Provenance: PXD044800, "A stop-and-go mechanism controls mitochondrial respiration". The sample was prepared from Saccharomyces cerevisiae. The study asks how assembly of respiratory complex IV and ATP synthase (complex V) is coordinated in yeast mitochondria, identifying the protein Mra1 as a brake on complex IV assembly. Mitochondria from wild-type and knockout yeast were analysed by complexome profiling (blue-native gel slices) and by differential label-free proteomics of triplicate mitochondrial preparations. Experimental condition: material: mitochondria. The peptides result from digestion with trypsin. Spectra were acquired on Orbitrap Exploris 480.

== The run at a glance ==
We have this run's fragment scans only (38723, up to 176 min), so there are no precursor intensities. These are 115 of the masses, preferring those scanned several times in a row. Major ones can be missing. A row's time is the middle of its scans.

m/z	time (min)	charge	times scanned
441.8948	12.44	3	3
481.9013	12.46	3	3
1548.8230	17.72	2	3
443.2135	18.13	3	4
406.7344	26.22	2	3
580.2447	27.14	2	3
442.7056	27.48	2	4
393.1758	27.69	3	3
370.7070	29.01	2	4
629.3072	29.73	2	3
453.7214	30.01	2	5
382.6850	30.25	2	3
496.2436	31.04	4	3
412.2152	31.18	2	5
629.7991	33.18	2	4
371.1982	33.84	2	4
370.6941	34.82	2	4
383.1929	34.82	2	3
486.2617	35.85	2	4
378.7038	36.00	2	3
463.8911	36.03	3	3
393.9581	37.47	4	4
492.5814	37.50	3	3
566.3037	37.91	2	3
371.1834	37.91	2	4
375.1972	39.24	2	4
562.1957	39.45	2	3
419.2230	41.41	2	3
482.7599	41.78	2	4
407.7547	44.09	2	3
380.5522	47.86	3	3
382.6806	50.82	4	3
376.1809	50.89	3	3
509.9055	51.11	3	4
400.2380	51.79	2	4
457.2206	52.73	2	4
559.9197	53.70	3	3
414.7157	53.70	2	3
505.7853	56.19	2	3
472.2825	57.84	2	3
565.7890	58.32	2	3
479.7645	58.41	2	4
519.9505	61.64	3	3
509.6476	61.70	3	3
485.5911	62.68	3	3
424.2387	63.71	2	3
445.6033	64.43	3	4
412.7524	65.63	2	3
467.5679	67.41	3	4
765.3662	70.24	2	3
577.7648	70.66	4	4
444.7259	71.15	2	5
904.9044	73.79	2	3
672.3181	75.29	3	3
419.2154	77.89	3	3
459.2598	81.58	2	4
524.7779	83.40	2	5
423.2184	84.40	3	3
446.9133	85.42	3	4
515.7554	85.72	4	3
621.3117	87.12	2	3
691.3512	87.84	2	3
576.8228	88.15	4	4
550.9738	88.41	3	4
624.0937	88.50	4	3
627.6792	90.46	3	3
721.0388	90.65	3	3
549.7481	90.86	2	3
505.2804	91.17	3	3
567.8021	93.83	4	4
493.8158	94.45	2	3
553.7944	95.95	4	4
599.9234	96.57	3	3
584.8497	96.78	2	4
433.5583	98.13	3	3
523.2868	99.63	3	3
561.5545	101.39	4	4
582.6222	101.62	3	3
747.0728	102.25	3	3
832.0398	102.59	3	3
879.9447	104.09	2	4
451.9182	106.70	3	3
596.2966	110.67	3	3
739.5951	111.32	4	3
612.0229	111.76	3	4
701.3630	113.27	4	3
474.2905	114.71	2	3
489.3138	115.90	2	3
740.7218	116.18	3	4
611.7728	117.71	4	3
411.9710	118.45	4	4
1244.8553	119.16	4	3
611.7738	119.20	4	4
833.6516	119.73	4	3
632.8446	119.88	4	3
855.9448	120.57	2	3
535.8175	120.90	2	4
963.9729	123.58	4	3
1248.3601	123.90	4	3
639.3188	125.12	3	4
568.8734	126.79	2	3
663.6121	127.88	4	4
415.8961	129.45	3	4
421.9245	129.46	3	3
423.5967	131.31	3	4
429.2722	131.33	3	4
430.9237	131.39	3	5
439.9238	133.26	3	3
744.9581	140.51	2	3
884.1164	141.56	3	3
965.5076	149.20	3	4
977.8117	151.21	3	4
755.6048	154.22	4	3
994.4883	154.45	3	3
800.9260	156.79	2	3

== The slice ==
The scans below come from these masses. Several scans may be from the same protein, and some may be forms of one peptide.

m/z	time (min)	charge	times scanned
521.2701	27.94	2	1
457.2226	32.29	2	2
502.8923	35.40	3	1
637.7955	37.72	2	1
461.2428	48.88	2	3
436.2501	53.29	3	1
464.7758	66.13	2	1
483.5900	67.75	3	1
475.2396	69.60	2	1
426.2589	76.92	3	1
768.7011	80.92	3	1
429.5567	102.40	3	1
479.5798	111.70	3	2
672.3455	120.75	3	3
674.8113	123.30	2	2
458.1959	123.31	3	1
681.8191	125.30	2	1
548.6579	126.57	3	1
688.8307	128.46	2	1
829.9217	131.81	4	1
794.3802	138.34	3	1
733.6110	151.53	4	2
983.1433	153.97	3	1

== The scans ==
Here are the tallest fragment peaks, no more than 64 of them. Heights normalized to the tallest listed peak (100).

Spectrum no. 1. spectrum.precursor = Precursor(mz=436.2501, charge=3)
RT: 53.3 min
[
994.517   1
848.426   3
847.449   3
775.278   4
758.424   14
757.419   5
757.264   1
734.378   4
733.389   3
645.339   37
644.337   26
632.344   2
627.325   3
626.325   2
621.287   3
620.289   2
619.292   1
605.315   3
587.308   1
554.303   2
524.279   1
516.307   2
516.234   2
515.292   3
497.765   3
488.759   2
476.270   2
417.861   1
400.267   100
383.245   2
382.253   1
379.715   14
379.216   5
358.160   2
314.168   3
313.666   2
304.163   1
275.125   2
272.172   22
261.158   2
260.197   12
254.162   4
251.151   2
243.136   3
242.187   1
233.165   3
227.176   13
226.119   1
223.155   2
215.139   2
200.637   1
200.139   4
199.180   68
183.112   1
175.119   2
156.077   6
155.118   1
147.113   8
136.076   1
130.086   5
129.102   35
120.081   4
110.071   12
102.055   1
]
Interpretation: AKLFNKETDIK (0.90)
Fragment ions:
102.055 → imm. E
120.081 → imm. F
129.102 → y1-H2O
130.086 → y1-NH3
147.113 → y1
183.112 → b2-NH3
200.139 → b2
242.187 → y2-H2O
260.197 → y2
476.270 → y4
488.759 → y8-H2O^2+
497.765 → y8^2+
524.279 → b9^2+
554.303 → y9^2+
587.308 → y5-H2O
605.315 → y5
847.449 → y7
994.517 → y8

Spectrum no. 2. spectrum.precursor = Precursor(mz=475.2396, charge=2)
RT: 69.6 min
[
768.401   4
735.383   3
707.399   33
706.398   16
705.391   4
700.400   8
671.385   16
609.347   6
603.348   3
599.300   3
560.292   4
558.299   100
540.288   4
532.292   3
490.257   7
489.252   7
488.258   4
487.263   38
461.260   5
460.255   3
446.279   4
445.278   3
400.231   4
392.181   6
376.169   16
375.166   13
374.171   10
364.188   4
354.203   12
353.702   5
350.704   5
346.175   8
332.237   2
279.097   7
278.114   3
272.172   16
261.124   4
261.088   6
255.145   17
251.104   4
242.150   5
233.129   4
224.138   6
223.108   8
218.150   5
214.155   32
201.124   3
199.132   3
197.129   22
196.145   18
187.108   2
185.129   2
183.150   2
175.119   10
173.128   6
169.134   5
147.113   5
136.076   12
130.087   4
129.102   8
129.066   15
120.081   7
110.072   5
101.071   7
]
Interpretation: (fo)-YSIASQPR (0.75); or YS(fo)IASQPR (0.15)
These differ only in where the modification sits.
Fragment ions, taking the likeliest candidate:
101.071 → imm. Q
136.076 → imm. Y
173.128 → internal-SI-CO
175.119 → y1
185.129 → internal-IA
201.124 → internal-SI
251.104 → a2
255.145 → y2-NH3
261.088 → b2-H2O
272.172 → y2
279.097 → b2
364.188 → a3
374.171 → b3-H2O
392.181 → b3
400.231 → y3
487.263 → y4
540.288 → y5-H2O
558.299 → y5
671.385 → y6

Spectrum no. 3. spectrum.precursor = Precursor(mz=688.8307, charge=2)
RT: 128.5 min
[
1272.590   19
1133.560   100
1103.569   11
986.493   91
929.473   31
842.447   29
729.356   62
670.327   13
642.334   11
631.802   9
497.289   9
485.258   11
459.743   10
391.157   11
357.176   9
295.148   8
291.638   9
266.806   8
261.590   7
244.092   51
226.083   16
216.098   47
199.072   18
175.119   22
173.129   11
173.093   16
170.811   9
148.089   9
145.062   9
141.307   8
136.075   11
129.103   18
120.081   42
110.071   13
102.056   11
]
Interpretation: unidentified

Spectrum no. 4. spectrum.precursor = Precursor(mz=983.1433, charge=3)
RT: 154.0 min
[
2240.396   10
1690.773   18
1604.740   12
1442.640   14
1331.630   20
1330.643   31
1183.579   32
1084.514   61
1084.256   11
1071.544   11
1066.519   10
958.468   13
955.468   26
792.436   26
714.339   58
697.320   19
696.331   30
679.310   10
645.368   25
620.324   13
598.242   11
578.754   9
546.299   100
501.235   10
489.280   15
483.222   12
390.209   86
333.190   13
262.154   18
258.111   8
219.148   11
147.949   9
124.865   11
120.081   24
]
Interpretation: ATAGEANVPFLSVSGSEFVEM(diox)FVGVGASR (0.90)
Fragment ions:
120.081 → imm. F
258.111 → internal-AGE
262.154 → y2
333.190 → y3
390.209 → y4
483.222 → b6-H2O
489.280 → y5
501.235 → b6
546.299 → y6
598.242 → b7-NH3
645.368 → y7
696.331 → b8-H2O
697.320 → b8-NH3
714.339 → b8
792.436 → y8
955.468 → y9
958.468 → b10
1066.519 → y10-H2O
1071.544 → b11
1084.514 → y10
1183.579 → y11
1330.643 → y12
1442.640 → y13-NH3
1690.773 → y16

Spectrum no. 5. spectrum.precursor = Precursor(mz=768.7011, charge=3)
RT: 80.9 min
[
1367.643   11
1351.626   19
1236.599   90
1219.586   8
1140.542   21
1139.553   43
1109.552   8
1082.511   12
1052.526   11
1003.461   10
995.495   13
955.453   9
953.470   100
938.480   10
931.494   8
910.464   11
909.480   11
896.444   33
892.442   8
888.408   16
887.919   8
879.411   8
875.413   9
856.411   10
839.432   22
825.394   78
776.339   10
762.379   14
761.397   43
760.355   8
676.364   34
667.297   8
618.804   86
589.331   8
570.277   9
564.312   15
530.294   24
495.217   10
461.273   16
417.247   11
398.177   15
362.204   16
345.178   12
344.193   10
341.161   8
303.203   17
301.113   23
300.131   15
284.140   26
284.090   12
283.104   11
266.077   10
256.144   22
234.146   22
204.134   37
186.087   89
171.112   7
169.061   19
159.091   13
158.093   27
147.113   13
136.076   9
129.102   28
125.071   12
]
Interpretation: KINSSPPN(deam)ANGGGGGGLGGM(ox)FNVGK (0.65); or KINSSPPNAN(deam)GGGGGGLGGM(ox)FNVGK (0.25)
These differ only in where the modification sits.
Fragment ions, taking the likeliest candidate:
129.102 → y1-H2O
147.113 → y1
204.134 → y2
300.131 → internal-ANGG
301.113 → internal-N(deam)AN
303.203 → y3
417.247 → y4
530.294 → b5
564.312 → y5
760.355 → b18-NH3^2+
761.397 → y8-CH4SO
825.394 → y8
839.432 → b8
879.411 → y20-NH3^2+
887.919 → y20^2+
892.442 → b9-H2O
910.464 → b9
938.480 → y9
995.495 → y10
1052.526 → y11
1109.552 → y12

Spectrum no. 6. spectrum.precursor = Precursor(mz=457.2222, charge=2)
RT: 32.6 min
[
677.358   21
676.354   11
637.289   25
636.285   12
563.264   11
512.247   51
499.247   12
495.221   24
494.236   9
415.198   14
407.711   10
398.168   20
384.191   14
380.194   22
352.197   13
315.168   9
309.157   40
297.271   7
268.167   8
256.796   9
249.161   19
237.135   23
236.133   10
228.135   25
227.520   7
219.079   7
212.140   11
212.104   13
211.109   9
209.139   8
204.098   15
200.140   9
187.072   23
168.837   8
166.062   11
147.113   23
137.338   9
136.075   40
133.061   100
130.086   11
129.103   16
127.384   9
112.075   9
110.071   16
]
Interpretation: INSSPPNAN (0.99)
Fragment ions:
133.061 → y1
187.072 → y2-NH3
200.140 → a2
204.098 → y2
211.109 → b2-NH3
212.104 → internal-PN
228.135 → b2
309.157 → internal-PPN
315.168 → b3
380.194 → internal-PPNA
384.191 → b4-H2O
398.168 → y4-NH3
415.198 → y4
495.221 → y5-NH3
499.247 → b5
512.247 → y5

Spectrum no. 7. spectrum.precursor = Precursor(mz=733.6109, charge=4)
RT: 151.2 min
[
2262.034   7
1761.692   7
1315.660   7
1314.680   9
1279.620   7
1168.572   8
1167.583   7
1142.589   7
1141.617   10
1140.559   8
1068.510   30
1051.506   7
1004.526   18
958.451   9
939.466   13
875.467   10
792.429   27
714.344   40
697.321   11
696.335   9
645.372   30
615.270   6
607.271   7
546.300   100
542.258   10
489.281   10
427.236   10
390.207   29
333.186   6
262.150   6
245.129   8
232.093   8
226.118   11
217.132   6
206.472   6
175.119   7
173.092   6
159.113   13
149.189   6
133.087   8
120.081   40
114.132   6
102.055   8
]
Compared with scan 4, this peptide measures about 15.99 Da lighter. The peaks in common include scan 4's b10, y2, y3, y4, y5, y6, y7 and y8. Moved by the same mass: that scan's y9 to 939.466, y10 to 1068.510, y11 to 1167.583.
Interpretation: ATAGEANVPFLSVSGSEFVEM(ox)FVGVGASR (0.99)
Fragment ions:
102.055 → imm. E
120.081 → imm. F
173.092 → b2
175.119 → y1
226.118 → b3-H2O
232.093 → internal-SGS
245.129 → y2-NH3
262.150 → y2
333.186 → y3
390.207 → y4
489.281 → y5
546.300 → y6
615.270 → b7
645.372 → y7
696.335 → b8-H2O
697.321 → b8-NH3
714.344 → b8
792.429 → y8
875.467 → y9-CH4SO
939.466 → y9
958.451 → b10
1051.506 → y10-NH3
1068.510 → y10
1140.559 → b12-H2O
1167.583 → y11

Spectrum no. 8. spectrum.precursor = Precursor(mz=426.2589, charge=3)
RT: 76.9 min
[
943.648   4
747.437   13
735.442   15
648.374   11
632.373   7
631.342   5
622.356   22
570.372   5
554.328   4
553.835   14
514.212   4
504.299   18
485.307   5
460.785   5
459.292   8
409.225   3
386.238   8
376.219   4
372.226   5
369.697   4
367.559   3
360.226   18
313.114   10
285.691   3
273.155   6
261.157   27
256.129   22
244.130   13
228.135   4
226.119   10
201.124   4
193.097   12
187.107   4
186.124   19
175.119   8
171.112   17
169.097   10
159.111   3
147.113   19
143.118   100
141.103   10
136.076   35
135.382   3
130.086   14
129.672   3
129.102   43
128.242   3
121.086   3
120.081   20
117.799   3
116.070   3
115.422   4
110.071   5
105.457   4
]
Interpretation: GLVSK(cam)IYVVNK (0.75)
Fragment ions:
129.102 → y1-H2O
130.086 → y1-NH3
136.076 → imm. Y
143.118 → a2
147.113 → y1
169.097 → internal-VS-H2O
171.112 → b2
187.107 → internal-VS
244.130 → y2-NH3
261.157 → y2
273.155 → internal-SK(cam)
360.226 → y3
372.226 → internal-VSK(cam)
386.238 → internal-SK(cam)I
459.292 → y4
460.785 → y7^2+
485.307 → internal-LVSK(cam)
504.299 → y8^2+
553.835 → y9^2+
622.356 → y5
735.442 → y6

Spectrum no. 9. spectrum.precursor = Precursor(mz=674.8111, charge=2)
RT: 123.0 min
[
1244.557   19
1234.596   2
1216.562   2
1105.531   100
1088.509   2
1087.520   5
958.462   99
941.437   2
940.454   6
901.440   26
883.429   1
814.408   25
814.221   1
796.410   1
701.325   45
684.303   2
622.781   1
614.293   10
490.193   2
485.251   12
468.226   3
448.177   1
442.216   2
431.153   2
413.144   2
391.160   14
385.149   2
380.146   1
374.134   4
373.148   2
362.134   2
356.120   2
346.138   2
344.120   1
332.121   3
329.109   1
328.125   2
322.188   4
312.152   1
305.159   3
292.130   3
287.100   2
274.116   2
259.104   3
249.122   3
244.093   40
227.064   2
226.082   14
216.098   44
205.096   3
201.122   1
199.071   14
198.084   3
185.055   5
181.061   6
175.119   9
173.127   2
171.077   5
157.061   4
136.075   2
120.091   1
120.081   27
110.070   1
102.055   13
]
Interpretation: NEFGSLSEYFR (0.99)
Fragment ions:
102.055 → imm. E
120.081 → imm. F
136.075 → imm. Y
173.127 → internal-SL-CO
175.119 → y1
201.122 → internal-SL
205.096 → internal-FG
216.098 → a2
226.082 → b2-H2O
227.064 → b2-NH3
244.093 → b2
274.116 → internal-FGS-H2O
292.130 → internal-FGS
305.159 → y2-NH3
322.188 → y2
362.134 → internal-SEY-H2O
373.148 → b3-H2O
374.134 → b3-NH3
380.146 → internal-SEY
391.160 → b3
431.153 → b4-NH3
442.216 → y7-H2O^2+
468.226 → y3-NH3
485.251 → y3
614.293 → y4
684.303 → y5-NH3
701.325 → y5
814.408 → y6
883.429 → y7-H2O
901.440 → y7
940.454 → y8-H2O
941.437 → y8-NH3
958.462 → y8
1087.520 → y9-H2O
1088.509 → y9-NH3
1105.531 → y9
1216.562 → y10-H2O

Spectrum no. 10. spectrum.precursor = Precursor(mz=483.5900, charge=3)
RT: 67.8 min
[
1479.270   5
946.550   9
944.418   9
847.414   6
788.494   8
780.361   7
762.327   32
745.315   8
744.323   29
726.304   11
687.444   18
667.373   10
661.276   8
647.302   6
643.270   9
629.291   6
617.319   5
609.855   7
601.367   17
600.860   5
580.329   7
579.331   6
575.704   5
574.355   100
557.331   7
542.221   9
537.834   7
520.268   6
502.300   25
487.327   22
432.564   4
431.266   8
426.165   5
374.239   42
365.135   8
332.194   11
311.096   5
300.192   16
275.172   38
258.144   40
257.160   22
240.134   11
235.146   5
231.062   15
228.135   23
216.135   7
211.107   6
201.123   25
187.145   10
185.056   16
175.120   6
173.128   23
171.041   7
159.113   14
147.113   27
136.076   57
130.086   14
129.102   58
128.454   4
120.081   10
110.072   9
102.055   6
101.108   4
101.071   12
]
Interpretation: DDGSKGTTLSLVQK (0.99)
Fragment ions:
101.071 → imm. Q
101.108 → imm. K
129.102 → y1-H2O
130.086 → y1-NH3
147.113 → y1
173.128 → internal-LS-CO
201.123 → internal-LS
216.135 → internal-SK
228.135 → internal-VQ
231.062 → b2
257.160 → y2-H2O
258.144 → y2-NH3
275.172 → y2
300.192 → internal-SLV
374.239 → y3
487.327 → y4
537.834 → y10^2+
542.221 → b6-H2O
557.331 → y5-NH3
574.355 → y5
600.860 → y12-H2O^2+
609.855 → y12^2+
643.270 → b7-H2O
661.276 → b7
667.373 → y13^2+
687.444 → y6
744.323 → b8-H2O
762.327 → b8
788.494 → y7
944.418 → b10-H2O
946.550 → y9

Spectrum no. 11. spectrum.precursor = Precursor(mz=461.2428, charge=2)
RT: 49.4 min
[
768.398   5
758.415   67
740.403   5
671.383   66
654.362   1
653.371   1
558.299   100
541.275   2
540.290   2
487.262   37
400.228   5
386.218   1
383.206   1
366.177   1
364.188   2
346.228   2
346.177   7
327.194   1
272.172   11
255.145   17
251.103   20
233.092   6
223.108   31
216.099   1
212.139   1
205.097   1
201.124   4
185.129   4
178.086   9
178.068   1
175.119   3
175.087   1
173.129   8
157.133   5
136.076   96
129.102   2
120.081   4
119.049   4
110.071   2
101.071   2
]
Interpretation: YSIASQPR (0.99)
Fragment ions:
101.071 → imm. Q
136.076 → imm. Y
157.133 → internal-IA-CO
173.129 → internal-SI-CO
175.119 → y1
185.129 → internal-IA
201.124 → internal-SI
216.099 → internal-SQ
223.108 → a2
233.092 → b2-H2O
251.103 → b2
255.145 → y2-NH3
272.172 → y2
346.177 → b3-H2O
364.188 → b3
383.206 → y3-NH3
400.228 → y3
487.262 → y4
540.290 → y5-H2O
541.275 → y5-NH3
558.299 → y5
653.371 → y6-H2O
654.362 → y6-NH3
671.383 → y6
740.403 → y7-H2O
758.415 → y7

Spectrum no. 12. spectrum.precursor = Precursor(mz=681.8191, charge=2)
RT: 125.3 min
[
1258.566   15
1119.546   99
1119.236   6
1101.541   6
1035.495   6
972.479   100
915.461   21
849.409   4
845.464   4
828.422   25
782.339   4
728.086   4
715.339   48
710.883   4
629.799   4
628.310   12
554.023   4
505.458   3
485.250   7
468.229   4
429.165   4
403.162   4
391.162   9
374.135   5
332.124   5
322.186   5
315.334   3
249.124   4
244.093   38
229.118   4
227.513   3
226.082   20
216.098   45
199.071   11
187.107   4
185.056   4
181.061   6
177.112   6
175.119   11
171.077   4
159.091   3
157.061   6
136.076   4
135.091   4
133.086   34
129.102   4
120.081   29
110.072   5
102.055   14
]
Against scan 9, this peptide measures about 14.02 Da heavier. Shared peaks include scan 9's b2, b3, y1, y2 and y3. Moved by the same mass: scan 9's y4 to 628.310, y5 to 715.339, y6 to 828.422, y7 to 915.461, y8 to 972.479.
Interpretation: NEFGSLSE(me)YFR (0.90)
Fragment ions:
102.055 → imm. E
120.081 → imm. F
136.076 → imm. Y
175.119 → y1
216.098 → a2
226.082 → b2-H2O
244.093 → b2
322.186 → y2
374.135 → b3-NH3
391.162 → b3
468.229 → y3-NH3
485.250 → y3
628.310 → y4
715.339 → y5
828.422 → y6
915.461 → y7
972.479 → y8
1101.541 → y9-H2O
1119.546 → y9

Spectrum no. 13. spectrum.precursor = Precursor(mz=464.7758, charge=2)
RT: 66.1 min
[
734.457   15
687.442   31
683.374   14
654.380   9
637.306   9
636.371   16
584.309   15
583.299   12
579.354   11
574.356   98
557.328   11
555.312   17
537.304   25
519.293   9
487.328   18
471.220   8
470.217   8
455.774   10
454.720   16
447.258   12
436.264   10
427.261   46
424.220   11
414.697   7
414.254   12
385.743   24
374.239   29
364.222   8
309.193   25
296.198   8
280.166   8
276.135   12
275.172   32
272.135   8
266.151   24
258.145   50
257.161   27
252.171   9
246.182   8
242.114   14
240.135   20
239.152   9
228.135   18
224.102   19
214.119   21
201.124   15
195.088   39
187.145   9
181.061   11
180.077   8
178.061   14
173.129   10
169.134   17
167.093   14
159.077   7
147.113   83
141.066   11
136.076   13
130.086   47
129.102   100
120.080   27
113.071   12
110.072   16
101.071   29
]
Relative to scan 10, the neutral mass is about 520.21 Da lighter. The peaks in common include that scan's y1, y2, y3, y4, y5 and y6. Moved by the same mass: that scan's b8 to 242.114 (b3 here).
Interpretation: GTT(-h2o)LSLVQK (0.80); or GT(-h2o)TLSLVQK (0.10)
These differ only in where the modification sits.
Fragment ions, taking the likeliest candidate:
101.071 → imm. Q
129.102 → y1-H2O
130.086 → y1-NH3
141.066 → b2-H2O
147.113 → y1
159.077 → b2
173.129 → internal-LS-CO
201.124 → internal-LS
214.119 → a3
224.102 → b3-H2O
228.135 → internal-VQ
242.114 → b3
257.161 → y2-H2O
258.145 → y2-NH3
275.172 → y2
374.239 → y3
385.743 → y7^2+
424.220 → b5-H2O
427.261 → y8-H2O^2+
436.264 → y8^2+
455.774 → parent-H2O^2+
487.328 → y4
537.304 → b6-H2O
555.312 → b6
557.328 → y5-NH3
574.356 → y5
636.371 → b7-H2O
654.380 → b7
687.442 → y6

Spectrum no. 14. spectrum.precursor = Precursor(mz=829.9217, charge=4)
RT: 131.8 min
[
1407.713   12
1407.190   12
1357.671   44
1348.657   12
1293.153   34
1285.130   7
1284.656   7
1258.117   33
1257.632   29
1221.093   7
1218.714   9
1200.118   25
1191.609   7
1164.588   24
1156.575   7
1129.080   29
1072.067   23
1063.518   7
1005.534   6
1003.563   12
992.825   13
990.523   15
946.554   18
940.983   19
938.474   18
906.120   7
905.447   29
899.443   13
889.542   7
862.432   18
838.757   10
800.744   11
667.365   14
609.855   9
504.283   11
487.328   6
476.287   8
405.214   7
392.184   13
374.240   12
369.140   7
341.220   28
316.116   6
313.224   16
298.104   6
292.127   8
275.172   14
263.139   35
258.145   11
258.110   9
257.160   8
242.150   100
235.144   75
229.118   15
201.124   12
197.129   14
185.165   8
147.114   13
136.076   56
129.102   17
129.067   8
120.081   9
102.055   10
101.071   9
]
Relative to scan 10, the neutral mass is about 1867.91 Da heavier. Recurring here: scan 10's y1, y2, y3, y4, y9, y12^2+ and y13^2+.
Interpretation: GALVYVEADAANYVFERDDGSKGTTLSLVQK (0.99)
Fragment ions:
101.071 → a2
102.055 → imm. E
120.081 → imm. F
129.067 → b2
129.102 → y1-H2O
136.076 → imm. Y
147.114 → y1
201.124 → internal-LS
229.118 → internal-VE
235.144 → internal-VY-CO
242.150 → b3
257.160 → y2-H2O
258.110 → internal-ADA
258.145 → y2-NH3
263.139 → internal-VY
275.172 → y2
298.104 → internal-EAD-H2O
313.224 → a4
316.116 → internal-EAD
341.220 → b4
374.240 → y3
392.184 → internal-YVE
476.287 → a5
487.328 → y4
504.283 → b5
609.855 → y12^2+
667.365 → y13^2+
838.757 → y23^3+
862.432 → y24^3+
889.542 → y8
905.447 → y25^3+
938.474 → y26^3+
940.983 → y17^2+
946.554 → y9
990.523 → y18^2+
992.825 → y27^3+
1072.067 → y19^2+
1129.080 → y20^2+
1156.575 → b12-H2O
1164.588 → y21^2+
1191.609 → y22-NH3^2+
1200.118 → y22^2+
1218.714 → y12
1257.632 → y23^2+
1284.656 → y24-NH3^2+
1293.153 → y24^2+
1348.657 → y25-H2O^2+
1357.671 → y25^2+
1407.190 → y26^2+

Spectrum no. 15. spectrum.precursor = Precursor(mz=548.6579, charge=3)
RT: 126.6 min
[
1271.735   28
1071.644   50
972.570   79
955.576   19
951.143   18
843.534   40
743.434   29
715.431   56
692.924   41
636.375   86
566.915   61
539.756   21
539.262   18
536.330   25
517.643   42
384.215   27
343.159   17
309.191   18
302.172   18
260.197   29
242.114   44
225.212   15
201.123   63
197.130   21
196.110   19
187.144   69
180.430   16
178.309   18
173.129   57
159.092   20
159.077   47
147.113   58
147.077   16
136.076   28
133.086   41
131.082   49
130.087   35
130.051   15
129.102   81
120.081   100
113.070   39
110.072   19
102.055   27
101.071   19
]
Interpretation: GTTLSLVQ(deam)KDINLLK (0.99)
Fragment ions:
129.102 → y1-H2O
130.087 → y1-NH3
131.082 → a2
147.113 → y1
159.077 → b2
173.129 → internal-LS-CO
187.144 → y3^2+
201.123 → internal-LS
242.114 → b3-H2O
260.197 → y2
302.172 → internal-TLS
343.159 → internal-DIN
536.330 → y9^2+
636.375 → y11^2+
692.924 → y12^2+
715.431 → y6
843.534 → y7
972.570 → y8
1071.644 → y9
1271.735 → y11

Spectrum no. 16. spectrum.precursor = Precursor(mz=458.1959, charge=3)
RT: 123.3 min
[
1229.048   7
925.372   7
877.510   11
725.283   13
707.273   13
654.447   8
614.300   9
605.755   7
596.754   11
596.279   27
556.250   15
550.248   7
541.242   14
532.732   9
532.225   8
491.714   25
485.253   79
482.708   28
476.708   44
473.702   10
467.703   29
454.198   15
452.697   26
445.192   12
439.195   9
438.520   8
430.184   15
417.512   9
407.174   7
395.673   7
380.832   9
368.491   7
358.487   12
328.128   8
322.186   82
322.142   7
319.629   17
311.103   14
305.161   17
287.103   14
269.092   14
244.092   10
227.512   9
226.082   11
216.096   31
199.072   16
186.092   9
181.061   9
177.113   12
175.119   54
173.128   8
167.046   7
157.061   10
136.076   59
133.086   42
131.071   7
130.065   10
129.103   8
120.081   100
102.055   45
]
Against scan 9, the neutral mass is about 23.96 Da heavier. The peaks in common include scan 9's b2, y1, y2 and y3. Moved by the same mass: scan 9's y5 to 725.283.
Interpretation: NEFGSLSEYFR with an aluminium ion in place of three protons (+23.958 Da) (unlocalised) (0.90)
Fragment ions:
102.055 → imm. E
120.081 → imm. F
136.076 → imm. Y
175.119 → y1
216.096 → a2
226.082 → b2-H2O
244.092 → b2
305.161 → y2-NH3
319.629 → y4^2+
322.186 → y2
454.198 → y7-H2O^2+
482.708 → y8-H2O^2+
485.253 → y3
491.714 → y8^2+
707.273 → y5-H2O
725.283 → y5

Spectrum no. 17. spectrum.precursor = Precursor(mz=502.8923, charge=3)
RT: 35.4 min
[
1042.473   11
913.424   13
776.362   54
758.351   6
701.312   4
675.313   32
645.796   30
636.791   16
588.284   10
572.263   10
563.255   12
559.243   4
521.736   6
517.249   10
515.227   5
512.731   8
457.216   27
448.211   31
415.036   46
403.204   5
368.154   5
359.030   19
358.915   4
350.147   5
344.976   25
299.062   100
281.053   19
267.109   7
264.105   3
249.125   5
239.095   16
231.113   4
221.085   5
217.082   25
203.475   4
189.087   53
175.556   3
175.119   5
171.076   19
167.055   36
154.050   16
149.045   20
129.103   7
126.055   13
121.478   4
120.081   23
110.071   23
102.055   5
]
Interpretation: SEFTEHTSANNNR (0.99)
Fragment ions:
102.055 → imm. E
110.071 → imm. H
120.081 → imm. F
175.119 → y1
189.087 → a2
217.082 → b2
231.113 → internal-FT-H2O
249.125 → internal-FT
267.109 → internal-EH
350.147 → internal-TEH-H2O
368.154 → internal-TEH
403.204 → y3
448.211 → y8-H2O^2+
457.216 → y8^2+
512.731 → y9-H2O^2+
515.227 → internal-FTEH
517.249 → y4
521.736 → y9^2+
563.255 → y10-H2O^2+
572.263 → y10^2+
588.284 → y5
636.791 → y11-H2O^2+
645.796 → y11^2+
675.313 → y6
701.312 → y12-H2O^2+
758.351 → y7-H2O
776.362 → y7
913.424 → y8
1042.473 → y9

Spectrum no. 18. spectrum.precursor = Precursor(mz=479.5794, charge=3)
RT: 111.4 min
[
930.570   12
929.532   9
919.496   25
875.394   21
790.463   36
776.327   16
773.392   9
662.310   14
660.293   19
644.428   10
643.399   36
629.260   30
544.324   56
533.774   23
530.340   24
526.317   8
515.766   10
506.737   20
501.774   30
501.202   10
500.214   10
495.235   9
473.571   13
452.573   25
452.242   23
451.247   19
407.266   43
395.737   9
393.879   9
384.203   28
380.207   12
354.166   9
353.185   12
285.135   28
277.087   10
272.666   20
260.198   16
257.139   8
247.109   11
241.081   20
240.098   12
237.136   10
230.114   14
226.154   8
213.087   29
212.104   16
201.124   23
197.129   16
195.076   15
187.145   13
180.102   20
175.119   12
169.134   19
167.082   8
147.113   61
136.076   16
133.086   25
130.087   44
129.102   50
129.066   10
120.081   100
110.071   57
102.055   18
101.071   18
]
Interpretation: QEIM(ox)EFVHFLK (0.99)
Fragment ions:
101.071 → a1
102.055 → imm. E
110.071 → imm. H
120.081 → imm. F
129.102 → y1-H2O
130.087 → y1-NH3
147.113 → y1
230.114 → a2
237.136 → internal-VH
240.098 → b2-H2O
241.081 → b2-NH3
257.139 → internal-HF-CO
260.198 → y2
272.666 → y4^2+
277.087 → internal-M(ox)E
285.135 → internal-HF
353.185 → b3-H2O
354.166 → b3-NH3
384.203 → internal-FVH
393.879 → y9^3+
395.737 → y6^2+
407.266 → y3
451.247 → y7-H2O^2+
473.571 → parent-H2O^3+
500.214 → b4-H2O
501.202 → b4-NH3
501.774 → y8-CH4SO^2+
506.737 → b8-H2O^2+
526.317 → y4-H2O
533.774 → y8^2+
544.324 → y4
629.260 → b5-H2O
643.399 → y5
776.327 → b6-H2O
790.463 → y6
875.394 → b7-H2O
919.496 → y7

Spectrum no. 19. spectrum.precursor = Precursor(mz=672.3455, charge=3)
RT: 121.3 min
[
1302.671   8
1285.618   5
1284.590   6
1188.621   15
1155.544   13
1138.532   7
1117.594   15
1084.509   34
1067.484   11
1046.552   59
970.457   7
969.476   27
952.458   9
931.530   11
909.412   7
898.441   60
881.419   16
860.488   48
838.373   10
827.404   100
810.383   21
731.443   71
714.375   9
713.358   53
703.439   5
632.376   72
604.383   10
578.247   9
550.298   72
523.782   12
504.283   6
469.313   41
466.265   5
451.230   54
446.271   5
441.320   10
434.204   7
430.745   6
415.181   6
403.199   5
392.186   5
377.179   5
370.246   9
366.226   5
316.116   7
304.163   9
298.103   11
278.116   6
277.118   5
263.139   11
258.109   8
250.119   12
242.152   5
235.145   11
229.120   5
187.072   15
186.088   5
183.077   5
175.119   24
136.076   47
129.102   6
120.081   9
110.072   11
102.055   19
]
Interpretation: KGALVYVEADAANYVFER (0.99)
Fragment ions:
102.055 → imm. E
120.081 → imm. F
136.076 → imm. Y
175.119 → y1
186.088 → internal-AN
187.072 → internal-AD
229.120 → internal-VE
235.145 → internal-VY-CO
242.152 → internal-GAL
250.119 → internal-NY-CO
258.109 → internal-ADA
263.139 → internal-VY
277.118 → internal-FE
278.116 → internal-NY
298.103 → internal-EAD-H2O
304.163 → y2
316.116 → internal-EAD
366.226 → b7^2+
370.246 → b4
377.179 → internal-NYV
415.181 → internal-VEAD
430.745 → b8^2+
434.204 → y3-NH3
441.320 → a5
451.230 → y3
466.265 → b9^2+
469.313 → b5
523.782 → b10^2+
550.298 → y4
604.383 → a6
632.376 → b6
713.358 → y5
731.443 → b7
810.383 → y6-NH3
827.404 → y6
860.488 → b8
881.419 → y7-NH3
898.441 → y7
931.530 → b9
952.458 → y8-NH3
969.476 → y8
1046.552 → b10
1067.484 → y9-NH3
1084.509 → y9
1117.594 → b11
1155.544 → y10
1188.621 → b12
1284.590 → y11
1302.671 → b13

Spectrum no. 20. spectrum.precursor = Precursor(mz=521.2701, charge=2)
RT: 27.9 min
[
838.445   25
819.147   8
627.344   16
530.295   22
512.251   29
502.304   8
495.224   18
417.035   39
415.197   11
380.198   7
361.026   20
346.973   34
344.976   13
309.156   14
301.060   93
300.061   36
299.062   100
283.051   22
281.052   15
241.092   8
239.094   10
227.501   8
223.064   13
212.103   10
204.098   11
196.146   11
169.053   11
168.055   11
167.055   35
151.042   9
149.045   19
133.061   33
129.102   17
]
Compared with scan 6, the neutral mass is about 128.10 Da heavier. The peaks in common include scan 6's y1, y2, y4 and y5. Moved by the same mass: scan 6's b5 to 627.344 (b6 here).
Interpretation: KINSSPPNAN (0.75)
Fragment ions:
133.061 → y1
204.098 → y2
309.156 → internal-PPN
415.197 → y4
495.224 → y5-NH3
512.251 → y5
530.295 → b5
627.344 → b6
838.445 → b8

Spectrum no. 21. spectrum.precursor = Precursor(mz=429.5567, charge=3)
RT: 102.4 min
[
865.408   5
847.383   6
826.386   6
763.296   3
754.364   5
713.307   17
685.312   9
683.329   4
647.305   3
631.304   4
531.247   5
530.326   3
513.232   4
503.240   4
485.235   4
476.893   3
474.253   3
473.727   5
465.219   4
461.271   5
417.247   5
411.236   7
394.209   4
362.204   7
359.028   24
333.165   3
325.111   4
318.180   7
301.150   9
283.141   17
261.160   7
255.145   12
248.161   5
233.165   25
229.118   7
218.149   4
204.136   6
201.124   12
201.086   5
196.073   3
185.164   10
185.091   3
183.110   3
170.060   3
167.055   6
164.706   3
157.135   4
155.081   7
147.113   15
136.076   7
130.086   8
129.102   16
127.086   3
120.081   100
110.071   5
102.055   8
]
Interpretation: FLVEAELVNTK + an aluminium ion in place of three protons (+23.958 Da) (site open) (0.90)
Fragment ions:
102.055 → imm. E
120.081 → imm. F
129.102 → y1-H2O
130.086 → y1-NH3
147.113 → y1
201.086 → internal-AE
233.165 → a2
248.161 → y2
261.160 → b2
362.204 → y3
461.271 → y4
485.235 → a4
513.232 → b4
685.312 → a6
713.307 → b6
826.386 → b7

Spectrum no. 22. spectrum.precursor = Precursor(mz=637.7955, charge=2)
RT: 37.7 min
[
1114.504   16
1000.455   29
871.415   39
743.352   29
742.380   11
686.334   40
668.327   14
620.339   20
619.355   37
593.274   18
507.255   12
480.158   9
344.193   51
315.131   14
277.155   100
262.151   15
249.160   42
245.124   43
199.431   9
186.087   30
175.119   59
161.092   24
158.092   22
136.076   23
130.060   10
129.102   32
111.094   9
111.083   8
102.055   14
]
Interpretation: KLEDAEGQENAA (0.99)
Fragment ions:
102.055 → imm. E
161.092 → y2
315.131 → internal-EGQ
593.274 → b11^2+
668.327 → b6-H2O
686.334 → b6
743.352 → b7
871.415 → b8
1000.455 → b9
1114.504 → b10

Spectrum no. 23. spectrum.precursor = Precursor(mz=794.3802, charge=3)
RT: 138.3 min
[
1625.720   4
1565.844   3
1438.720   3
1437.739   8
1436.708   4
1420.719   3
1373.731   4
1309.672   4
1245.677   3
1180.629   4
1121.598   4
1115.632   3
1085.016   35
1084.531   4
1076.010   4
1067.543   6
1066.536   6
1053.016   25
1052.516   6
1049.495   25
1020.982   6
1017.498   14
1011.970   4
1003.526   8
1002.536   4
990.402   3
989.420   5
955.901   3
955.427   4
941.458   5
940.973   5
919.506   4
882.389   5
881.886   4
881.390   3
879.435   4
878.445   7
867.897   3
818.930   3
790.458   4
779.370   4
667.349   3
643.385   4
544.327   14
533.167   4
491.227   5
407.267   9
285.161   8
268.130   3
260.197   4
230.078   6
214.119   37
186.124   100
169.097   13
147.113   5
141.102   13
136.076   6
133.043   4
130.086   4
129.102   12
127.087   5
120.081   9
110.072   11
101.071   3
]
Compared with scan 18, the neutral mass is about 944.40 Da heavier. Shared peaks include scan 18's y1, y2, y3, y4, y5, y6 and y7.
Interpretation: NVAGC(cam)DEAKQEIM(ox)EFVHFLK (0.99)
Fragment ions:
101.071 → imm. Q
110.072 → imm. H
120.081 → imm. F
129.102 → y1-H2O
130.086 → y1-NH3
133.043 → imm. C(cam)
147.113 → y1
186.124 → a2
214.119 → b2
260.197 → y2
268.130 → b3-NH3
285.161 → b3
407.267 → y3
544.327 → y4
643.385 → y5
790.458 → y6
919.506 → y7
1011.970 → y16-NH3^2+
1049.495 → y8-NH3
1052.516 → y18-CH4SO^2+
1066.536 → y8
1067.543 → y8 isotope
1076.010 → y18-NH3^2+
1084.531 → y18^2+
1115.632 → y9-CH4SO
1436.708 → y11

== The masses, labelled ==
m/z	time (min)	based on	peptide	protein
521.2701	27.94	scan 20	KINSSPPNAN (uncertain)	AFG3, if the peptide is right
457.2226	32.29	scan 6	INSSPPNAN	AFG3
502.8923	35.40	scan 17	SEFTEHTSANNNR	RIM1
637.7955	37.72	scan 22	KLEDAEGQENAA	RIM1
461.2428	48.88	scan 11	YSIASQPR	RIM1
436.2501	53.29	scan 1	AKLFNKETDIK	AFG3
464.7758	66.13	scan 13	GTT(-h2o)LSLVQK (site uncertain)	RIM1
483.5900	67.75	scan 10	DDGSKGTTLSLVQK	RIM1
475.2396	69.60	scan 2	(fo)-YSIASQPR (site uncertain)	RIM1
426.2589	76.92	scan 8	GLVSK(cam)IYVVNK (uncertain)	AFG3, if the peptide is right
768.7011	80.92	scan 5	KINSSPPN(deam)ANGGGGGGLGGM(ox)FNVGK (site uncertain)	AFG3
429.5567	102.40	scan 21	FLVEAELVNTK with an aluminium ion in place of three protons (+23.958 Da) (unlocalised)	AFG3
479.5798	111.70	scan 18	QEIM(ox)EFVHFLK	AFG3
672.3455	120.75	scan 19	KGALVYVEADAANYVFER	RIM1
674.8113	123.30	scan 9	NEFGSLSEYFR	AFG3
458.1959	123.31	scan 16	NEFGSLSEYFR plus an aluminium ion in place of three protons (+23.958 Da), site not determined	AFG3
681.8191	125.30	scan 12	NEFGSLSE(me)YFR	AFG3
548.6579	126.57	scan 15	GTTLSLVQ(deam)KDINLLK	RIM1
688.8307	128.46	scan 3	unlabelled	-
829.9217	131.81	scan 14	GALVYVEADAANYVFERDDGSKGTTLSLVQK	RIM1
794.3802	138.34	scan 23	NVAGC(cam)DEAKQEIM(ox)EFVHFLK	AFG3
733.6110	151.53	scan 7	ATAGEANVPFLSVSGSEFVEM(ox)FVGVGASR	AFG3
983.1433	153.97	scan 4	ATAGEANVPFLSVSGSEFVEM(diox)FVGVGASR	AFG3

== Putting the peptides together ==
- Scans 1, 4, 5, 6, 7, 9, 12, 16, 18, 21 and 23: 8 peptides of Mitochondrial inner membrane m-AAA protease component YTA10 (AFG3, P39925). These scans cover residues 102-112, 172-182, 247-271, 274-284, 289-308 and 340-368 of its 761 residues. Scans 8 and 20 may belong here too.
- Scans 2, 10, 11, 13, 14, 15, 17, 19 and 22: 8 peptides of Single-stranded DNA-binding protein RIM1, mitochondrial (RIM1, P32445). These scans cover residues 30-42, 46-53, 80-117 and 121-132 of its 135 residues.